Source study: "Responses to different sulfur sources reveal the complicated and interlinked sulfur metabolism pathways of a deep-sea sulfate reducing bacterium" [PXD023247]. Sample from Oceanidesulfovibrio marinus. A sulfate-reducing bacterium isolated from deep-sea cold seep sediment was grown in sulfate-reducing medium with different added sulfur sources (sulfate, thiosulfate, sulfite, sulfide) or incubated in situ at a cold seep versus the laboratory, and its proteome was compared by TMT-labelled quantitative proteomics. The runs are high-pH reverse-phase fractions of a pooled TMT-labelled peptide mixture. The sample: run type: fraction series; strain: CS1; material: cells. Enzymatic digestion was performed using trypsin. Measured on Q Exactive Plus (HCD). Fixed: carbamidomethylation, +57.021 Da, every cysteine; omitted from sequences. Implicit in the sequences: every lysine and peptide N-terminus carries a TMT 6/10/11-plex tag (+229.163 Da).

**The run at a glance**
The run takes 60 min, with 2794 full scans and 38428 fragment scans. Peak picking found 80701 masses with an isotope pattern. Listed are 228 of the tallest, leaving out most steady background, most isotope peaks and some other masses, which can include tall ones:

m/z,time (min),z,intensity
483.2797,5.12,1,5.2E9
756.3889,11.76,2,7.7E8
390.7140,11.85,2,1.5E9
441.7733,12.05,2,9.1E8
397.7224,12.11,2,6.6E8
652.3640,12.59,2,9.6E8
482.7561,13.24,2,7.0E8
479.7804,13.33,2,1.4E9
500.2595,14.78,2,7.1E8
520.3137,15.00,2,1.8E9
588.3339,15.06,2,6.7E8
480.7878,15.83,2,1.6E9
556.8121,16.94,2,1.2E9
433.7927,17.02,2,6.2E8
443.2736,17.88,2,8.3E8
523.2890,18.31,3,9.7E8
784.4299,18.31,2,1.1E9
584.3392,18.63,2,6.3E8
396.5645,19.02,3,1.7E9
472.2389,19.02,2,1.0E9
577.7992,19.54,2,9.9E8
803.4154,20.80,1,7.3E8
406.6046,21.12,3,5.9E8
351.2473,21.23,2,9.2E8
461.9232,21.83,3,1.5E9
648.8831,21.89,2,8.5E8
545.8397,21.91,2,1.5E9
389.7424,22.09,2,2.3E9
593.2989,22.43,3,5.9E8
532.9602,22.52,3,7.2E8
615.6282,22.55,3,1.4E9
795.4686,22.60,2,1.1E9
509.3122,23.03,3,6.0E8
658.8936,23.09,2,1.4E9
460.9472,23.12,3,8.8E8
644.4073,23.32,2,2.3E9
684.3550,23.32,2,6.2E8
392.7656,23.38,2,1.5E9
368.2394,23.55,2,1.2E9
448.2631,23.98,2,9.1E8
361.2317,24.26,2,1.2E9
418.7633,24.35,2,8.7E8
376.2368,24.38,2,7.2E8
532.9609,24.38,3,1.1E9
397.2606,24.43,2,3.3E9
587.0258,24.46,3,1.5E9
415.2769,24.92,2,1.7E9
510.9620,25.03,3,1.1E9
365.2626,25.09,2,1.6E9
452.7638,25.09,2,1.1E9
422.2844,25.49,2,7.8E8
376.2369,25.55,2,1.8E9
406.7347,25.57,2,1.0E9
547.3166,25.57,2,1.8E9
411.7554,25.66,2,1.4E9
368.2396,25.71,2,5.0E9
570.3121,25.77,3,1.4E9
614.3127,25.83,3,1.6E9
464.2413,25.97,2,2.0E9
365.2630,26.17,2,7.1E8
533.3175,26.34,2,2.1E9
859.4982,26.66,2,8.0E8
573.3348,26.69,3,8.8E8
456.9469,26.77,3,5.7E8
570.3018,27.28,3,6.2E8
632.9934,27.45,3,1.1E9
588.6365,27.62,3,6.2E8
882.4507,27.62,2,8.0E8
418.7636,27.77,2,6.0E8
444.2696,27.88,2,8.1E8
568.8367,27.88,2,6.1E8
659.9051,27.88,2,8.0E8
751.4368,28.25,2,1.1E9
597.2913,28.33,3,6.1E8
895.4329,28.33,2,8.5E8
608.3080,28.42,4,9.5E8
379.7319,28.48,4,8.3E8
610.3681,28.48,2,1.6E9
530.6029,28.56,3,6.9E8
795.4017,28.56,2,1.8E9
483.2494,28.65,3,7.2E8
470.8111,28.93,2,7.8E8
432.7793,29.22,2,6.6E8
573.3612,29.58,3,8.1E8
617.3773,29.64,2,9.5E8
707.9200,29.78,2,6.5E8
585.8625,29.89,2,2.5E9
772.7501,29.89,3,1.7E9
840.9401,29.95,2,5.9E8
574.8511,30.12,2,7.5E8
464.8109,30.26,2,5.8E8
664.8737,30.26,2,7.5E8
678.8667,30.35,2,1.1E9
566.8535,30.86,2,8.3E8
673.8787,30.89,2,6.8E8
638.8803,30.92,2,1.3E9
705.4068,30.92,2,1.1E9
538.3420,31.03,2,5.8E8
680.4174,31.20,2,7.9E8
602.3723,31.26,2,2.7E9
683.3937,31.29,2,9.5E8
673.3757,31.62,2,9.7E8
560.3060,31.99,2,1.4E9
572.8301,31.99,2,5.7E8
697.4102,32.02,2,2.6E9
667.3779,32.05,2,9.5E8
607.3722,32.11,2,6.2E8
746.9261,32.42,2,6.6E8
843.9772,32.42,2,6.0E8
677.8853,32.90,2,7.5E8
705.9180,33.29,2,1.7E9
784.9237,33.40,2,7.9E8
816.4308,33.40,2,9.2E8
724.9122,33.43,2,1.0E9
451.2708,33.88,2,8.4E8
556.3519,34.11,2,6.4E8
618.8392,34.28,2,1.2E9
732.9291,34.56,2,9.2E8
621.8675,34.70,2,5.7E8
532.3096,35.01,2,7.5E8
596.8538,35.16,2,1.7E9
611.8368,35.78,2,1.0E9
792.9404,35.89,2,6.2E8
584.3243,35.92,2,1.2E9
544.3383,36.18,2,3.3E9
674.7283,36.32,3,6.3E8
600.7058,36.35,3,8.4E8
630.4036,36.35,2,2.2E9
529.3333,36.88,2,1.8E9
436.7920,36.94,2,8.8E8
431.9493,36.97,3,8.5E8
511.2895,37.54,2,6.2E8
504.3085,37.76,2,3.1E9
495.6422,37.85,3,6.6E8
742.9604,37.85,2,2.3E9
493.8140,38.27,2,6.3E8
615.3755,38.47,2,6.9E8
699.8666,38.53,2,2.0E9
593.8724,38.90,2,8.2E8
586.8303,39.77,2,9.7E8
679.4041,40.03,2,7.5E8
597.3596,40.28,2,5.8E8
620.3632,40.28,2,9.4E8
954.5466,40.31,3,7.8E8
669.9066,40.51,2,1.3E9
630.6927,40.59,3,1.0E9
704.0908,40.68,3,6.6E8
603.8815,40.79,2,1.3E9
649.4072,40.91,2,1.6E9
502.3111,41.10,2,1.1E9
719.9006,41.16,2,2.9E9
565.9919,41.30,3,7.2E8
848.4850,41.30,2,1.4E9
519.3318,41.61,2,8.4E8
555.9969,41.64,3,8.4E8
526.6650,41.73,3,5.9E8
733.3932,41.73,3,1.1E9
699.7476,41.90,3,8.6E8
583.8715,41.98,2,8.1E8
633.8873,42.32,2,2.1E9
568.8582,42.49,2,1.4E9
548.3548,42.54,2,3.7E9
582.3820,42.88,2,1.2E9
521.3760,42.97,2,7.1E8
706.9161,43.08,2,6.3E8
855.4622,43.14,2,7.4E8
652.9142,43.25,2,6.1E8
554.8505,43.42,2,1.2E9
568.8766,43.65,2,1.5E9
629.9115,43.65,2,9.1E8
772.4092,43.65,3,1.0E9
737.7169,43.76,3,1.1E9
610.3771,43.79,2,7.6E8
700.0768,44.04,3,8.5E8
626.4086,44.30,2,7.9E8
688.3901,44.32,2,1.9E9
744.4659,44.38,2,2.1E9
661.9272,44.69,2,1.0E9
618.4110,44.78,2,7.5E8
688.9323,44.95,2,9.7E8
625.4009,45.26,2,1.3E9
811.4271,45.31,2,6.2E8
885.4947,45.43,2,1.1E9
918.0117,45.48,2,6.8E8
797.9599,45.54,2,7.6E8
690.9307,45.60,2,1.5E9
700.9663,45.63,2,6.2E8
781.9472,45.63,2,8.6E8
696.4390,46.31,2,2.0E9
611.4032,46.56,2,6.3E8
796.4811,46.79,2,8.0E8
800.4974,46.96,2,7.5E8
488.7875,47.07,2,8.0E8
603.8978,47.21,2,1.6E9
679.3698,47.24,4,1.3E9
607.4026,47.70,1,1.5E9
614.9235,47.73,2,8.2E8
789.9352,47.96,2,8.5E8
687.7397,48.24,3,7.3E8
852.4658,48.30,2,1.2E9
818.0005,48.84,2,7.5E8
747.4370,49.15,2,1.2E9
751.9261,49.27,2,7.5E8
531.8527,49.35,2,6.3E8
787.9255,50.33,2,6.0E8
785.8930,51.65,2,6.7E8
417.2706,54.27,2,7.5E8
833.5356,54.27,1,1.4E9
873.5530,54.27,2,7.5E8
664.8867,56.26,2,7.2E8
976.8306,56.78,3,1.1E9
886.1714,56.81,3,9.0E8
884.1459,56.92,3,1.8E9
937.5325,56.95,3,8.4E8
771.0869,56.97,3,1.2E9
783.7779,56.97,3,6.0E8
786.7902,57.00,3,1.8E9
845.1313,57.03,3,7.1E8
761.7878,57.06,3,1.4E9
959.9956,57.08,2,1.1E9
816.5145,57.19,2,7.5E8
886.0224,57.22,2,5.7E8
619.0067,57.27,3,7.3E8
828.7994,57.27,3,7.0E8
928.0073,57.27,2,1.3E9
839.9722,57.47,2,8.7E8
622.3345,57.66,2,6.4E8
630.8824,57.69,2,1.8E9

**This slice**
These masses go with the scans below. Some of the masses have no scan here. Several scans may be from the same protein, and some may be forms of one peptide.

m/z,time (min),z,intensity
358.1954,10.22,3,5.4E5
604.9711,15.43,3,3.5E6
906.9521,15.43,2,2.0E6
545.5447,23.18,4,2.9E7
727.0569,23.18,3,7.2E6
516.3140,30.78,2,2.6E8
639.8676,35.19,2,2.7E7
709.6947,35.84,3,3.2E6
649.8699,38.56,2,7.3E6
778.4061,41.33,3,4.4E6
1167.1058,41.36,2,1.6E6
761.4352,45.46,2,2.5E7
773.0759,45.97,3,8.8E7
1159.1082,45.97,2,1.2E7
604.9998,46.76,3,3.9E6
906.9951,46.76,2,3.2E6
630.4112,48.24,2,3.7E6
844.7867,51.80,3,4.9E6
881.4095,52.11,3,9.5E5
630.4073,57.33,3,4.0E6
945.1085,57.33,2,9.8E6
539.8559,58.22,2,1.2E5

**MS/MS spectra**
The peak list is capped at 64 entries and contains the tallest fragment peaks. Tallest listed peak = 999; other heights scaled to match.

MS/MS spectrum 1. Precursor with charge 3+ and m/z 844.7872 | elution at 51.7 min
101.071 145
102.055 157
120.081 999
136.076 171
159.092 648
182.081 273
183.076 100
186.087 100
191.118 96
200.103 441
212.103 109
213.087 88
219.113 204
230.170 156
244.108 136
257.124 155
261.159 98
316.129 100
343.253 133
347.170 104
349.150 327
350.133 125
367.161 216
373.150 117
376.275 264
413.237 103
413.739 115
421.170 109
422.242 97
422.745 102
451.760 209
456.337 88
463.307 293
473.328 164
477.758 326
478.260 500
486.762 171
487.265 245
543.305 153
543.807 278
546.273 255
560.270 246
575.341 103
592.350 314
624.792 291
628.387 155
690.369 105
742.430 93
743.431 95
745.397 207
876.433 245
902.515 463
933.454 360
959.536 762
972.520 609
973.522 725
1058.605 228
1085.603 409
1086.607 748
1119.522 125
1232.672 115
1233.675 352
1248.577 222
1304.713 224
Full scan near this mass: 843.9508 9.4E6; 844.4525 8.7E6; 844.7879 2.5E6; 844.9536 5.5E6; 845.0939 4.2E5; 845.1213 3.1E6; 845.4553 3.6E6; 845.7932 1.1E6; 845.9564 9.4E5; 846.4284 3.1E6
Sequence: M[Oxidation]VVDGEGWEILVGPNVESK [99%]
From: Ribonuclease J (rnj, A0ABX6NHR6)
Fragment assignments: y1 (376.28), y2 (463.31), y3 (592.35), y6 (902.52), y6++ (451.76), y7 (959.54), y8 (1058.61), b3 (575.34), b4 (690.37), b6 (876.43), b7 (933.45), b9 (1248.58), internal EGW (373.15), imm E (102.06), imm W (159.09), tag ion (230.17)

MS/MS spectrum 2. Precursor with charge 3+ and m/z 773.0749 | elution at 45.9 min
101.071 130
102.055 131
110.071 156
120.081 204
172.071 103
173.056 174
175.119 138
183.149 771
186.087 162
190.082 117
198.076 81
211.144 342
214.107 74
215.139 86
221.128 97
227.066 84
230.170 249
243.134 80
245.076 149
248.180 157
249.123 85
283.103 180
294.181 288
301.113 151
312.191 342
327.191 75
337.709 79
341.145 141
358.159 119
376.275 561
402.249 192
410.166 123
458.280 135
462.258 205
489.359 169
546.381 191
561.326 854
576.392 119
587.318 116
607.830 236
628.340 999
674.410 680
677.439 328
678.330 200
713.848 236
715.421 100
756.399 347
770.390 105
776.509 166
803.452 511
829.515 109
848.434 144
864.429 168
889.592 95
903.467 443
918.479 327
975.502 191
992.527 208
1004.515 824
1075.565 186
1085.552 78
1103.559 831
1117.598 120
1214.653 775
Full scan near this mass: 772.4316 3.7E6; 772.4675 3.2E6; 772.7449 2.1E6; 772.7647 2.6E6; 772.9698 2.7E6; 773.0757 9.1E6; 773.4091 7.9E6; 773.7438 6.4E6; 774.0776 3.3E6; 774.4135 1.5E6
Sequence: TMVLEDGQPITFQPEGGIR [99%]
From: Ribonuclease J (rnj, A0ABX6NHR6)
Fragment assignments: y1 (175.12), y4 (402.25), y6 (628.34), y7 (756.40), y8 (903.47), y9 (1004.52), y10 (1117.60), y11 (1214.65), y11++ (607.83), b2 (462.26), b3 (561.33), b4 (674.41), b5 (803.45), b6 (918.48), b7 (975.50), b8 (1103.56), b8-H2O (1085.55), a8 (1075.57), internal DG (173.06), internal PI-CO (183.15), internal GQ (186.09), internal PI (211.14), internal IT (215.14), internal TF-CO (221.13), internal ED-H2O (227.07), internal LE (243.13), internal ED (245.08), internal TF (249.12), internal PIT-H2O (294.18), internal DGQ (301.11), internal PIT (312.19), internal PEGG (341.15), internal LED (358.16), internal PITFQ (587.32), imm Q (101.07), imm E (102.06), imm F (120.08), tag ion (230.17)

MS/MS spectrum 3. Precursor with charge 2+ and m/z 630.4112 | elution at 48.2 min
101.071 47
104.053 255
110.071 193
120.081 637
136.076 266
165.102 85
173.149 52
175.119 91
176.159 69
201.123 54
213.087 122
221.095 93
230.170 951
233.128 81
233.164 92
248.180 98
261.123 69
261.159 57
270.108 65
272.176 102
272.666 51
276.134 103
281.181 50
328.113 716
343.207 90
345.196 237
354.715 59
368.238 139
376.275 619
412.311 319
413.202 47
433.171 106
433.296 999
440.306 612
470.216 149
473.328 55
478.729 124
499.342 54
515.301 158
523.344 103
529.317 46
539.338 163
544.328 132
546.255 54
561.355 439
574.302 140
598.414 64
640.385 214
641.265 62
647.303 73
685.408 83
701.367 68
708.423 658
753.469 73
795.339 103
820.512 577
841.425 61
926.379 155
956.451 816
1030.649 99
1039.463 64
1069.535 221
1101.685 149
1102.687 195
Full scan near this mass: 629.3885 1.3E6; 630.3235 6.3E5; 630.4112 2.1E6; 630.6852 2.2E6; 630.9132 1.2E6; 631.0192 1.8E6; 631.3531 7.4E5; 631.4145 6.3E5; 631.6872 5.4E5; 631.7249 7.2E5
Sequence: PIPSIFK [80%] / another sequence or form [20%]
From: Chorismate synthase (aroC, A0ABX6NEE7), if the peptide is right
Fragment assignments: y1 (376.28), y2 (523.34), y5 (820.51), b2 (440.31), a2 (412.31), imm F (120.08), tag ion (230.17)

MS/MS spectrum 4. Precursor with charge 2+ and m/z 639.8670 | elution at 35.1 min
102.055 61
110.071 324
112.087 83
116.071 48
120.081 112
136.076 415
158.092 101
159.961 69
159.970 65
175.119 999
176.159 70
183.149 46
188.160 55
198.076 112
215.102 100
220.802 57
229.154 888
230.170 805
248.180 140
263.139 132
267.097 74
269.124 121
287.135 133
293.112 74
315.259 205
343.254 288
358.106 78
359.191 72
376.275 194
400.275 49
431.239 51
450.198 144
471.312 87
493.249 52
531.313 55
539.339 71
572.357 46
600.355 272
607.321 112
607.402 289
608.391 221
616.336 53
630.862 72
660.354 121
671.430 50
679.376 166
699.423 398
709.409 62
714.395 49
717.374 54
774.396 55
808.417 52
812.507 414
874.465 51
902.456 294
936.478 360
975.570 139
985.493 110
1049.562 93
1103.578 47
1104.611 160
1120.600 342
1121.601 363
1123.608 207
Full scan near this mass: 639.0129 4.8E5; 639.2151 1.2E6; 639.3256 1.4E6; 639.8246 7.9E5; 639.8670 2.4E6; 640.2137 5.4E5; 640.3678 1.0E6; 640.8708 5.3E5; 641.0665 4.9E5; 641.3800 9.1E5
Sequence: LGAEVLYER [99%]
From: Ribonuclease J (rnj, A0ABX6NHR6)
Fragment assignments: y1 (175.12), y5 (679.38), y6 (808.42), y8 (936.48), b1 (343.25), b2 (400.28), b3 (471.31), b4 (600.36), b5 (699.42), b6 (812.51), b7 (975.57), b8 (1104.61), y1-NH3 (158.09), y2-NH3 (287.14), y3-NH3 (450.20), a1 (315.26), a4 (572.36), a5 (671.43), p-H2O++ (630.86), internal YE (293.11), imm E (102.06), imm R-NH3 (112.09), imm Y (136.08), tag ion (230.17)

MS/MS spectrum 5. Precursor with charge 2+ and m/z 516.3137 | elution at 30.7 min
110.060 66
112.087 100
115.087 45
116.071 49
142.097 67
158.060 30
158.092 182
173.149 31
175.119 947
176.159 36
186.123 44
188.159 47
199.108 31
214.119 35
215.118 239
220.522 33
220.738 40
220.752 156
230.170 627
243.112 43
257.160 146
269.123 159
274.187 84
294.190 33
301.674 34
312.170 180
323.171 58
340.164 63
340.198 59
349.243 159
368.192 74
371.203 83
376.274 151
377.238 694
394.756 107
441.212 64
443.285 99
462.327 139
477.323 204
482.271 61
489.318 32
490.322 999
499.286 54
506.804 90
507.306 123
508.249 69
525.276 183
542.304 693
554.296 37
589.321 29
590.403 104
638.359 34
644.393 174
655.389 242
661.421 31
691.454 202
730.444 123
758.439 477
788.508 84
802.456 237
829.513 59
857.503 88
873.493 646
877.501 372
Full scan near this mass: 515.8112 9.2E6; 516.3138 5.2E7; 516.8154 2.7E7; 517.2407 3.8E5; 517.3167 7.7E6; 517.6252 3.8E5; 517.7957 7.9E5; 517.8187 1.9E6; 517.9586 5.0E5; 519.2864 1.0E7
Sequence: FIPGNVR [95%]
From: Ribonuclease J (rnj, A0ABX6NHR6)
Fragment assignments: y1 (175.12), y2 (274.19), y5 (542.30), y6 (655.39), b1 (377.24), b2 (490.32), b4 (644.39), b5 (758.44), b6 (857.50), y1-NH3 (158.09), y2-NH3 (257.16), y3-NH3 (371.20), y5-NH3 (525.28), y6-NH3 (638.36), a1 (349.24), a2 (462.33), a5 (730.44), a6 (829.51), p-H2O++ (507.31), internal NV-CO (186.12), internal NV (214.12), internal PGN (269.12), internal PGNV (368.19), imm R-NH3 (112.09), tag ion (230.17)

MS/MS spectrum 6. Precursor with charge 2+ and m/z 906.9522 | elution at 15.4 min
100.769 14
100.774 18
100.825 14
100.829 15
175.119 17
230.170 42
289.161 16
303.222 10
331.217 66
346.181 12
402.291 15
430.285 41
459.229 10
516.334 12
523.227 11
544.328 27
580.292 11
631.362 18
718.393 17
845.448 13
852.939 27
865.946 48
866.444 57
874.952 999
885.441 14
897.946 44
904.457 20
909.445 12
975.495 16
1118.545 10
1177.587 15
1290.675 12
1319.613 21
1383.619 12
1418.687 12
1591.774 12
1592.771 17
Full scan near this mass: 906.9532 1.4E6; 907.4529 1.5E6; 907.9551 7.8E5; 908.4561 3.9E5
Sequence: TVNSSGEATTISM[Oxidation]GGR [99%]
From: Chorismate synthase (aroC, A0ABX6NEE7)
Fragment assignments: y1 (175.12), y3 (289.16), y5 (523.23), y9 (909.45), y14 (1383.62), b1 (331.22), b2 (430.29), b3 (544.33), b4 (631.36), b5 (718.39), b7 (904.46), b8 (975.50), b10 (1177.59), b11 (1290.68), y5-CH4SO (459.23), y9-CH4SO (845.45), y12-CH4SO (1118.55), y14-CH4SO (1319.61), y15-CH4SO (1418.69), a1 (303.22), a2 (402.29), a3 (516.33), p-CH4SO++ (874.95), p-H2O++ (897.95), tag ion (230.17)

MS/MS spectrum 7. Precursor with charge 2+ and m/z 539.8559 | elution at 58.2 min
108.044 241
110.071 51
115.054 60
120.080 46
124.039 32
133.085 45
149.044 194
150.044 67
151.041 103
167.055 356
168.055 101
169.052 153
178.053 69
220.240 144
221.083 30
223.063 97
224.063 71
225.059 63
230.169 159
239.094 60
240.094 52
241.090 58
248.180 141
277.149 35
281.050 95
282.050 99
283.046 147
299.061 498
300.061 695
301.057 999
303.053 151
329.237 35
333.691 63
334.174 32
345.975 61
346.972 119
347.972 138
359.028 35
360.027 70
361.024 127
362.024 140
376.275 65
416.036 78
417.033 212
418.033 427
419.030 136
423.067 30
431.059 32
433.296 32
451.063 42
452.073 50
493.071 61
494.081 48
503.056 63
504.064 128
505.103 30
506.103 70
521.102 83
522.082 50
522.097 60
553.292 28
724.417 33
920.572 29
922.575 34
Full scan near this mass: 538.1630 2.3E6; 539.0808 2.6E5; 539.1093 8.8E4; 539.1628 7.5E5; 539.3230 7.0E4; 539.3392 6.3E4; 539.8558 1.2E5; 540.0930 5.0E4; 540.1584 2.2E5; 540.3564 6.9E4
Sequence: no reliable match

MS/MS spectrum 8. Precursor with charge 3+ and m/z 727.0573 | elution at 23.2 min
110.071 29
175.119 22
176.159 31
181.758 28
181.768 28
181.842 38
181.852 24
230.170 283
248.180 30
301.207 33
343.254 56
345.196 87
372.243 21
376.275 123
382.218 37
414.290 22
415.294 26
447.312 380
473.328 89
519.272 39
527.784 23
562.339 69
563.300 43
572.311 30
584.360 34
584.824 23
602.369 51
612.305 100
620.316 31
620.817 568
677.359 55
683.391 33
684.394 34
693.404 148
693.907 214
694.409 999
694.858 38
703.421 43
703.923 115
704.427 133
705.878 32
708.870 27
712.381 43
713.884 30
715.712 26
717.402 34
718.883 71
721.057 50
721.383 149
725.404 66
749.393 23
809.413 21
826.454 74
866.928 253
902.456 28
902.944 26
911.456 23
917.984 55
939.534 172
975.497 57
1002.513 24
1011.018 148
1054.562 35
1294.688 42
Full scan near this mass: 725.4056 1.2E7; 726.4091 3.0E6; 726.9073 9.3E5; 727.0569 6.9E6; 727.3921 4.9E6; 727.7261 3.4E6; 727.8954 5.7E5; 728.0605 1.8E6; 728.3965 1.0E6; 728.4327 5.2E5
Sequence: DVYRPGHADITYDAK [99%]
From: Chorismate synthase (aroC, A0ABX6NEE7)
Fragment assignments: y1 (376.28), y2 (447.31), y3 (562.34), y4 (725.40), y5 (826.45), y6 (939.53), y11++ (708.87), y14++ (917.98), b1 (345.20), b4++ (382.22), b7 (1054.56), b7++ (527.78), b8++ (563.30), b9++ (620.82), b10++ (677.36), b12++ (809.41), b13++ (866.93), b7-NH3++ (519.27), b9-NH3++ (612.31), b11-H2O++ (718.88), p-H2O+++ (721.06), p-NH3+++ (721.38), imm H (110.07), tag ion (230.17)

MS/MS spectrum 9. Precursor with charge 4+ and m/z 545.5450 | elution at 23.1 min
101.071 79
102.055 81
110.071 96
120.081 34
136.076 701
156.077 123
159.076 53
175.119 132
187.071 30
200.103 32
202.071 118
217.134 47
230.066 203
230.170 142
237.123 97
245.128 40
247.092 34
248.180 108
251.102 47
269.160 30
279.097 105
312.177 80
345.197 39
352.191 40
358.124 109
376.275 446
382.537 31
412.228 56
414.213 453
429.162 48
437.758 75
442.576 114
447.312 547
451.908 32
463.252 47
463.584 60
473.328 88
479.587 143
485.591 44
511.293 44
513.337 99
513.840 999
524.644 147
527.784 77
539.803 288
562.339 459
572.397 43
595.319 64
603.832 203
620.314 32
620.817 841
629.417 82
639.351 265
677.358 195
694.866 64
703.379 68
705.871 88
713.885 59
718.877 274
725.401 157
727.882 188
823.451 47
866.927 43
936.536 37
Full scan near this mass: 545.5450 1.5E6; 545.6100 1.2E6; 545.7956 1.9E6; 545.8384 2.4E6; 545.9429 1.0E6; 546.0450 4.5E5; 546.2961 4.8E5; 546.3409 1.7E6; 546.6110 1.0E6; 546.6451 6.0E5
The same neutral mass as scan 8, at another charge and at about the same time. Recurring here: scan 8's b7++, b9++, b10++, b13++, y1, y2, y3 and y4.
Sequence: DVYRPGHADITYDAK [99%]
From: Chorismate synthase (aroC, A0ABX6NEE7)
Fragment assignments: y1 (376.28), y2 (447.31), y3 (562.34), y4 (725.40), b1 (345.20), b7++ (527.78), b7+++ (352.19), b9++ (620.82), b9+++ (414.21), b10++ (677.36), b10+++ (451.91), b11++ (727.88), b11+++ (485.59), b13++ (866.93), b11-H2O++ (718.88), internal AD-CO (159.08), internal AD (187.07), internal YD-CO (251.10), internal YD (279.10), imm H (110.07), imm Y (136.08), tag ion (230.17)

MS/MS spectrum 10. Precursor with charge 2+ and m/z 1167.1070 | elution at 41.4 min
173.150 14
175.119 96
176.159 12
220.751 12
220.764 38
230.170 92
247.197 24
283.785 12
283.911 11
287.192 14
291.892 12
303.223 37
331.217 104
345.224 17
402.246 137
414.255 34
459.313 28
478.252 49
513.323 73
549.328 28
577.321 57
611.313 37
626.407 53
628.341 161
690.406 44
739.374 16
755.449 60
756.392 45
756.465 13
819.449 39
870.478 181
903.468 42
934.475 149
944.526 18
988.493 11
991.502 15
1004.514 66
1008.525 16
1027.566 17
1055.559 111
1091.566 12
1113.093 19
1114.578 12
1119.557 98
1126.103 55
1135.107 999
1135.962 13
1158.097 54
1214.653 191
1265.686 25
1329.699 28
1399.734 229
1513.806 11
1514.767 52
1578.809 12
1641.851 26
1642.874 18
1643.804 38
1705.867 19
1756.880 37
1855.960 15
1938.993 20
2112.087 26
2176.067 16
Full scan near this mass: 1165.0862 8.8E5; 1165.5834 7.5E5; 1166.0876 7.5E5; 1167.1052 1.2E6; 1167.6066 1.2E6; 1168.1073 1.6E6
Compared with scan 2, the neutral mass is about 16.00 Da heavier. Shared peaks include that scan's y1, y4, y6, y7, y8, y9 and y11. Moved by the same mass: that scan's b2 to 478.25, b3 to 577.32, b4 to 690.41, b5 to 819.45, b6 to 934.48.
Sequence: TM[Oxidation]VLEDGQPITFQPEGGIR [99%]
From: Ribonuclease J (rnj, A0ABX6NHR6)
Fragment assignments: y1 (175.12), y3 (345.22), y4 (402.25), y6 (628.34), y7 (756.39), y8 (903.47), y9 (1004.51), y11 (1214.65), y13 (1399.73), y14 (1514.77), y15 (1643.80), y16 (1756.88), y17 (1855.96), b1 (331.22), b2 (478.25), b3 (577.32), b4 (690.41), b5 (819.45), b6 (934.48), b7 (991.50), b8 (1119.56), b10 (1329.70), b13 (1705.87), y6-NH3 (611.31), y7-NH3 (739.37), y18-CH4SO (1938.99), b2-CH4SO (414.26), b3-CH4SO (513.32), b4-CH4SO (626.41), b5-CH4SO (755.45), b6-CH4SO (870.48), b8-CH4SO (1055.56), b10-CH4SO (1265.69), b12-CH4SO (1513.81), a1 (303.22), a3 (549.33), a8 (1091.57), p-CH4SO++ (1135.11), p-H2O++ (1158.10), tag ion (230.17)

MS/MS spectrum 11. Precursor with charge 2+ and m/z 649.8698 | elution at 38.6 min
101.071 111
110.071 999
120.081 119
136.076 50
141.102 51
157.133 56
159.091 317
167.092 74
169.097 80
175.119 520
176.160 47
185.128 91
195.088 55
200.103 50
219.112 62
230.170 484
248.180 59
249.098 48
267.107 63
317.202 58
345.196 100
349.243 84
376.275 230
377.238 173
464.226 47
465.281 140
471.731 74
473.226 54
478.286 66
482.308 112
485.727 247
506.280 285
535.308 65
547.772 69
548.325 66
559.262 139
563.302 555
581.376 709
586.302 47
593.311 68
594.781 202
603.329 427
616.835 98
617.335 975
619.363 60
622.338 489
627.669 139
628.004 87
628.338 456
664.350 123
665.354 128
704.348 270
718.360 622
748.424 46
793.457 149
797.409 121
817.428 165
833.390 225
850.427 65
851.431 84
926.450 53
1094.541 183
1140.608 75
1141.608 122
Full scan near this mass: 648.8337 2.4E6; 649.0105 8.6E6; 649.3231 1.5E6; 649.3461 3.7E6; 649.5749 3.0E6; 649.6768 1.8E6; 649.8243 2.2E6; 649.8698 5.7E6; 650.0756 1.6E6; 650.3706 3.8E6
Sequence: FEPDVPPIR [99%]
From: ATP synthase subunit beta (atpD, A0ABX6NJM0)
Fragment assignments: y1 (175.12), y4 (482.31), y5 (581.38), y7 (793.46), b1 (377.24), b2 (506.28), b3 (603.33), b4 (718.36), b5 (817.43), y4-NH3 (465.28), a1 (349.24), a2 (478.29), imm F (120.08), tag ion (230.17)
Likely also present: DMLDEHFALAQPAEGHPMLSR (4+, m/z 649.32): b4 (704.35), y7 (797.41), b5 (833.39), y8 (926.45), y10 (1094.54)

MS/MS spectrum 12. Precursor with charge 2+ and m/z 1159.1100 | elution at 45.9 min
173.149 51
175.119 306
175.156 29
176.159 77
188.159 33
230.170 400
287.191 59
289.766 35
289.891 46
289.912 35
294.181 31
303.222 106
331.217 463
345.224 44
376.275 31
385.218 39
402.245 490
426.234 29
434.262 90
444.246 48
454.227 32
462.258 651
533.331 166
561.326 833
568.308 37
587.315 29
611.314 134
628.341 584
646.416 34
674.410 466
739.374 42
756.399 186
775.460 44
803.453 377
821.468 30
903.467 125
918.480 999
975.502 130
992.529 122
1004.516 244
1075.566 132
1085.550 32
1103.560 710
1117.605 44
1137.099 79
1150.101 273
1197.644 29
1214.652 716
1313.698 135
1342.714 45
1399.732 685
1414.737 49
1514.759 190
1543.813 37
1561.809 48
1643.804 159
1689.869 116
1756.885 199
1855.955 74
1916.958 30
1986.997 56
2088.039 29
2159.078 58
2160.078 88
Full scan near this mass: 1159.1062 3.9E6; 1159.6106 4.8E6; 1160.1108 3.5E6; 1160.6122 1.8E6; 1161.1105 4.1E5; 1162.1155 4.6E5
Same neutral mass as scan 2, in a different charge state and at about the same time. Recurring here: that scan's y1, y4, y6, y7, y8, y9, y10 and y11.
Sequence: TMVLEDGQPITFQPEGGIR [99%]
From: Ribonuclease J (rnj, A0ABX6NHR6)
Fragment assignments: y1 (175.12), y3 (345.22), y4 (402.25), y6 (628.34), y7 (756.40), y8 (903.47), y9 (1004.52), y10 (1117.61), y11 (1214.65), y12 (1342.71), y13 (1399.73), y14 (1514.76), y15 (1643.80), y16 (1756.89), y17 (1855.96), y18 (1987.00), b1 (331.22), b2 (462.26), b3 (561.33), b4 (674.41), b5 (803.45), b6 (918.48), b7 (975.50), b8 (1103.56), b10 (1313.70), b11 (1414.74), b12 (1561.81), b13 (1689.87), y4-NH3 (385.22), y6-NH3 (611.31), y7-NH3 (739.37), b2-H2O (444.25), b8-H2O (1085.55), b12-H2O (1543.81), a1 (303.22), a2 (434.26), a3 (533.33), a4 (646.42), a5 (775.46), a8 (1075.57), p-H2O++ (1150.10), internal PEGGI (454.23), internal PITFQ (587.32), tag ion (230.17)

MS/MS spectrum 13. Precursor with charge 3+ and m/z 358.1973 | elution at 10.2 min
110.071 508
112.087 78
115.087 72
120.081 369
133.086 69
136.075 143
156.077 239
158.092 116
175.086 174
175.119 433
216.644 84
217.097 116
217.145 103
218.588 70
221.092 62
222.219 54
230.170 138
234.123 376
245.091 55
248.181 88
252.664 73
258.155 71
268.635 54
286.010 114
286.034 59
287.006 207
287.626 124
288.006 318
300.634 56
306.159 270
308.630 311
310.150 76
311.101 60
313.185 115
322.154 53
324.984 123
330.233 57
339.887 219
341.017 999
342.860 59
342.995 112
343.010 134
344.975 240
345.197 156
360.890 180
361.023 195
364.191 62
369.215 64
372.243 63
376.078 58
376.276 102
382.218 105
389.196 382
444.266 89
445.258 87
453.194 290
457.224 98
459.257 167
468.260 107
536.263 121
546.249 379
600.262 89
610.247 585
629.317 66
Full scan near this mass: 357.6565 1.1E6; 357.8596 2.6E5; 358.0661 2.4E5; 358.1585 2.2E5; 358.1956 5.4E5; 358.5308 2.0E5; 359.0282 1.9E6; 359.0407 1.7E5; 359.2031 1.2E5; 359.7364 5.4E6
Sequence: no peptide assigned

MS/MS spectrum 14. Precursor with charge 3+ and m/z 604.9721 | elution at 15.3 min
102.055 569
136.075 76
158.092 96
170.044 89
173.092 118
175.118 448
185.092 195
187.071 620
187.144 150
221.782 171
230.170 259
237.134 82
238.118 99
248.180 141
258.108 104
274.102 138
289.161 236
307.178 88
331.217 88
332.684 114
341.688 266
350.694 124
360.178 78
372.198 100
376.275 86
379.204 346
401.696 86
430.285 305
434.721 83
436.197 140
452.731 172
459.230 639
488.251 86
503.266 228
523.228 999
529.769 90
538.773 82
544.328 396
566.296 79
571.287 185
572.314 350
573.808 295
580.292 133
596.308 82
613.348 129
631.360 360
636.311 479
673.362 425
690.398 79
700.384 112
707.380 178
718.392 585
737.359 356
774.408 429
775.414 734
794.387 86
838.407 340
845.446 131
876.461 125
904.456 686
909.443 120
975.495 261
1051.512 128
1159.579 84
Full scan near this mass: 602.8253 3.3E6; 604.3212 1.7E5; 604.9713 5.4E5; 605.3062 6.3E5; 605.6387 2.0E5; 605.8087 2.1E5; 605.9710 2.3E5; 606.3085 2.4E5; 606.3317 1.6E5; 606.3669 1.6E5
Same neutral mass as scan 6, at another charge and at about the same time. Recurring here: scan 6's b4, b5, b7, b8, y1, y3, y5 and y9.
Sequence: TVNSSGEATTISM[Oxidation]GGR [99%]
From: Chorismate synthase (aroC, A0ABX6NEE7)
Fragment assignments: y1 (175.12), y3 (289.16), y4 (436.20), y5 (523.23), y6 (636.31), y7 (737.36), y8 (838.41), y9 (909.44), b1 (331.22), b2 (430.29), b3 (544.33), b4 (631.36), b5 (718.39), b6 (775.41), b7 (904.46), b8 (975.50), y1-NH3 (158.09), y4-CH4SO (372.20), y5-CH4SO (459.23), y6-CH4SO (572.31), y7-CH4SO (673.36), y7-H2O++ (360.18), y8-CH4SO (774.41), y9-CH4SO (845.45), b4-H2O (613.35), b5-H2O (700.38), b10-H2O (1159.58), a5 (690.40), a7 (876.46), internal AT (173.09), internal GE (187.07), internal GEA (258.11), internal SGE (274.10), imm E (102.06), tag ion (230.17)

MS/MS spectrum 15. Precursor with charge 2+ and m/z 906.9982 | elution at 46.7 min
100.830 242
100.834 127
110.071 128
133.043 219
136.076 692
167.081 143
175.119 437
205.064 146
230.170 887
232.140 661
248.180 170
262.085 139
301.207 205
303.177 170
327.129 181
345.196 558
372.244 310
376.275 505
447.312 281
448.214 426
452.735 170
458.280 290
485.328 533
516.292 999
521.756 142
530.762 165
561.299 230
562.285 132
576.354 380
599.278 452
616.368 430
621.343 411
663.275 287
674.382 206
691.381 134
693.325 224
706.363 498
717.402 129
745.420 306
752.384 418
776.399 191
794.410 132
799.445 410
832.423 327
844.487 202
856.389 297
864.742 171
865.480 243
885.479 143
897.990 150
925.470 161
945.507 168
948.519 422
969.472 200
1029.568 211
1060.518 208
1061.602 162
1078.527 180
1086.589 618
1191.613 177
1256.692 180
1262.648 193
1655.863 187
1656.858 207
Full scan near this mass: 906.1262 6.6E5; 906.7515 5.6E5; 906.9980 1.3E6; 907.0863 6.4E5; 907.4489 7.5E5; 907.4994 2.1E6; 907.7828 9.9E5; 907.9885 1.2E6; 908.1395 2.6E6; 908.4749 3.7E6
Sequence: DLYMIGSIDEAK [99%]
From: ATP synthase subunit beta (atpD, A0ABX6NJM0)
Fragment assignments: y1 (376.28), y2 (447.31), y3 (576.35), y4 (691.38), y7 (948.52), y8 (1061.60), b1 (345.20), b2 (458.28), b3 (621.34), b4 (752.38), p-H2O++ (897.99), imm Y (136.08), tag ion (230.17)

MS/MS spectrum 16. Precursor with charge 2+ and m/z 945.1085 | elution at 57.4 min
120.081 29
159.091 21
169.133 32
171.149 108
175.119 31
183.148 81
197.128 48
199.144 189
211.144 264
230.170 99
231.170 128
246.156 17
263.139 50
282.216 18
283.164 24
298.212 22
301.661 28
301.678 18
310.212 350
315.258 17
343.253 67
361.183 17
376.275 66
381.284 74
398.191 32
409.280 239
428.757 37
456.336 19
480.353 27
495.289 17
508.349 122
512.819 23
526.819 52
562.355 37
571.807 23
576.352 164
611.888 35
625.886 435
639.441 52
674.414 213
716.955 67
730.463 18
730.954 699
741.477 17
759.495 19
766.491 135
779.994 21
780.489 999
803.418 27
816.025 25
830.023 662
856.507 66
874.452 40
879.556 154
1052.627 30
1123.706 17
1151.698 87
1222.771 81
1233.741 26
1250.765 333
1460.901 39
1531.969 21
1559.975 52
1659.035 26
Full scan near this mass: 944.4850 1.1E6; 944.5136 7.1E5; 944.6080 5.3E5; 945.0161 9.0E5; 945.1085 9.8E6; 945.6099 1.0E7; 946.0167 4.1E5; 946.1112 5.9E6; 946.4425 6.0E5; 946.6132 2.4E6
Sequence: ILERDPVVVPLVVVI [99%]
From: Ribonuclease J (rnj, A0ABX6NHR6)
Fragment assignments: y2 (231.17), y6 (639.44), b1 (343.25), b2 (456.34), b4 (741.48), b5 (856.51), b7 (1052.63), b7++ (526.82), b8 (1151.70), b8++ (576.35), b9 (1250.77), b9++ (625.89), b10++ (674.41), b11 (1460.90), b11++ (730.95), b12 (1559.98), b12++ (780.49), b13 (1659.04), b13++ (830.02), b14++ (879.56), b9-NH3 (1233.74), a1 (315.26), a8 (1123.71), a9 (1222.77), a12 (1531.97), internal PV-CO (169.13), internal VV-CO (171.15), internal PL-CO (183.15), internal PV (197.13), internal VV (199.14), internal PL (211.14), internal VVV (298.21), internal VPL (310.21), internal VVPL (409.28), internal PLVVV (508.35), tag ion (230.17)

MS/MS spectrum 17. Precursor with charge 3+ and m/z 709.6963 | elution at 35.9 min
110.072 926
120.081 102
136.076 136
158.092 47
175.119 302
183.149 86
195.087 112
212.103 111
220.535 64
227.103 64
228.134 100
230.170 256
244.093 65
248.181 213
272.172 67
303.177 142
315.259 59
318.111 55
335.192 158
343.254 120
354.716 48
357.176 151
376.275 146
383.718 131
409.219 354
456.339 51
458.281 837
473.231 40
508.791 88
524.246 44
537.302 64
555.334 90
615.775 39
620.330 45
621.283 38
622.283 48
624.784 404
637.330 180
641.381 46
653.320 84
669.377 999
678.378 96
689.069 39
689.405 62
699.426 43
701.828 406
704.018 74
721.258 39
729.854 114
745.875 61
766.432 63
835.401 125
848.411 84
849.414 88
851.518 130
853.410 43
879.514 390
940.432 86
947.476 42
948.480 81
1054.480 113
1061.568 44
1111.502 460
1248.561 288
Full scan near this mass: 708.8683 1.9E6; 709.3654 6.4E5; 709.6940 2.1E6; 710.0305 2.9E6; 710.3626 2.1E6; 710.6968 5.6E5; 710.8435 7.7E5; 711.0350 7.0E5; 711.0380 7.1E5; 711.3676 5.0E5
Sequence: IDPNPLHGNSTDLDSFR [99%]
From: Ribonuclease J (rnj, A0ABX6NHR6)
Fragment assignments: y1 (175.12), y3 (409.22), y4 (524.25), y5 (637.33), y7 (853.41), y8 (940.43), y9 (1054.48), y10 (1111.50), y11 (1248.56), y11++ (624.78), y13++ (729.85), y15++ (835.40), b1 (343.25), b2 (458.28), b3 (555.33), b4 (669.38), b5 (766.43), b6 (879.51), b7++ (508.79), b8++ (537.30), b12++ (745.88), y1-NH3 (158.09), y11-H2O++ (615.78), a1 (315.26), a4 (641.38), a6 (851.52), p-NH3+++ (704.02), internal HG (195.09), internal PN (212.10), imm H (110.07), imm F (120.08), tag ion (230.17)

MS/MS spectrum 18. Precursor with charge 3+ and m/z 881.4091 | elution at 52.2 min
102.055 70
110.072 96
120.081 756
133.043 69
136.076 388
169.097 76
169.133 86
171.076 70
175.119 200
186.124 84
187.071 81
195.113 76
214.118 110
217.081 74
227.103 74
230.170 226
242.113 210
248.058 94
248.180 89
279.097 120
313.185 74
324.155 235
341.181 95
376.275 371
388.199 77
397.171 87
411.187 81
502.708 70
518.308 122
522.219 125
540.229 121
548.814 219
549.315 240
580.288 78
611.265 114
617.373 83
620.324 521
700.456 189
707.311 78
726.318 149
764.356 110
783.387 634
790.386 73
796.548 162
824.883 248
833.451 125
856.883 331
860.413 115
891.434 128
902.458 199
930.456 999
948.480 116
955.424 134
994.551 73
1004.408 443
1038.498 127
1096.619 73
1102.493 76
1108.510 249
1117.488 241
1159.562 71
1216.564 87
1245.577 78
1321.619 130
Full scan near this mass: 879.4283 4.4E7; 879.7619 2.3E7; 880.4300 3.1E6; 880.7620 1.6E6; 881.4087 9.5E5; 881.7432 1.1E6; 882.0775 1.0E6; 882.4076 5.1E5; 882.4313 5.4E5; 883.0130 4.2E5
Sequence: GFADYFPPESEAFTFM[Oxidation]ENAAR [90%]
From: Histidine--tRNA ligase (hisS, A0ABX6NHJ6)
Fragment assignments: y1 (175.12), y6 (707.31), y8 (955.42), y9 (1102.49), y15++ (856.88), b4 (620.32), b5 (783.39), b6 (930.46), y7-CH4SO (790.39), y8-CH4SO (891.43), y9-CH4SO (1038.50), y15-CH4SO++ (824.88), a6 (902.46), internal PPE (324.16), internal PPES (411.19), internal PPESE (540.23), internal PPESEA (611.27), imm E (102.06), imm F (120.08), imm Y (136.08), tag ion (230.17)

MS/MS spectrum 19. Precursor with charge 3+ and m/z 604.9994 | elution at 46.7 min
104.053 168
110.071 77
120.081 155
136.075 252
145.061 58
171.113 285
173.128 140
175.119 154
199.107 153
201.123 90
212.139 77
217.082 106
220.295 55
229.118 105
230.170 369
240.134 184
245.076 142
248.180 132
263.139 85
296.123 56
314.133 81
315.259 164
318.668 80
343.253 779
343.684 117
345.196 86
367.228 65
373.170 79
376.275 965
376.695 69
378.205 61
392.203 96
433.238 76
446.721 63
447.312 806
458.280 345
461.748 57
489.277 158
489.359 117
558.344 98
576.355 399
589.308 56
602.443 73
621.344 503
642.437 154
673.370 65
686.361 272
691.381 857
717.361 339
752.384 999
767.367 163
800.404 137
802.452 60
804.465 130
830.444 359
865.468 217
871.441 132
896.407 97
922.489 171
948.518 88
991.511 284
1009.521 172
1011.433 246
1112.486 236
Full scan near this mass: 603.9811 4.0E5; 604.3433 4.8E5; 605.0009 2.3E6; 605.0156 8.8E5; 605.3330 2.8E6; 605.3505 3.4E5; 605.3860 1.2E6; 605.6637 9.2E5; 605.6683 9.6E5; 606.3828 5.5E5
The same neutral mass as scan 15, at another charge and at about the same time. The peaks in common include that scan's b2, b3, b4, y1, y2, y3, y4 and y7.
Sequence: DLYMIGSIDEAK [99%]
From: ATP synthase subunit beta (atpD, A0ABX6NJM0)
Fragment assignments: y1 (376.28), y2 (447.31), y3 (576.36), y4 (691.38), y5 (804.47), y7 (948.52), b1 (345.20), b2 (458.28), b3 (621.34), b4 (752.38), b5 (865.47), b6 (922.49), b7 (1009.52), y3-H2O (558.34), y4-H2O (673.37), b7-H2O (991.51), internal GS (145.06), internal IG (171.11), internal SI-CO (173.13), internal SI (201.12), internal DE-CO (217.08), internal ID (229.12), internal DE (245.08), internal GSID (373.17), imm M (104.05), imm Y (136.08), tag ion (230.17)

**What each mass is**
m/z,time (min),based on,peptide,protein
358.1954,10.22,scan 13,unknown,-
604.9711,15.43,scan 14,TVNSSGEATTISM[Oxidation]GGR,aroC
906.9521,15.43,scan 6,TVNSSGEATTISM[Oxidation]GGR,aroC
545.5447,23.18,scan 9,DVYRPGHADITYDAK,aroC
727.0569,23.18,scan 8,DVYRPGHADITYDAK,aroC
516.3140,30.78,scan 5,FIPGNVR,rnj
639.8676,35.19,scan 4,LGAEVLYER,rnj
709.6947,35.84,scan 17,IDPNPLHGNSTDLDSFR,rnj
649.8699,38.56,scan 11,FEPDVPPIR,atpD
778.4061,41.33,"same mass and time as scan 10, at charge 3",TM[Oxidation]VLEDGQPITFQPEGGIR,rnj
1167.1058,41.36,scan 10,TM[Oxidation]VLEDGQPITFQPEGGIR,rnj
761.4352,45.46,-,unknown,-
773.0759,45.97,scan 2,TMVLEDGQPITFQPEGGIR,rnj
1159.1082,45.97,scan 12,TMVLEDGQPITFQPEGGIR,rnj
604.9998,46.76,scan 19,DLYMIGSIDEAK,atpD
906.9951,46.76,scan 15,DLYMIGSIDEAK,atpD
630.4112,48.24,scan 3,PIPSIFK (uncertain),"aroC, if the peptide is right"
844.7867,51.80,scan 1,M[Oxidation]VVDGEGWEILVGPNVESK,rnj
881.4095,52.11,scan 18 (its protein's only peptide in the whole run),GFADYFPPESEAFTFM[Oxidation]ENAAR,hisS (rests on one peptide)
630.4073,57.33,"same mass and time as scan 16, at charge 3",ILERDPVVVPLVVVI,rnj
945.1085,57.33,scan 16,ILERDPVVVPLVVVI,rnj
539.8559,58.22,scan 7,unknown,-

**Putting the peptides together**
- Scans 1, 2, 4, 5, 10, 12, 16 and 17: 6 peptides of Ribonuclease J (rnj, A0ABX6NHR6). These scans cover residues 165-181, 332-338, 350-358, 412-430, 471-489 and 538-552 of its 552 residues.
- Scans 6, 8, 9 and 14: 2 peptides of Chorismate synthase (aroC, A0ABX6NEE7). These scans cover residues 101-115 and 309-324 of its 359 residues. Scan 3 may belong here too.
- Scans 11, 15 and 19: 2 peptides of ATP synthase subunit beta (atpD, A0ABX6NJM0). These scans cover residues 37-45 and 462-473 of its 480 residues.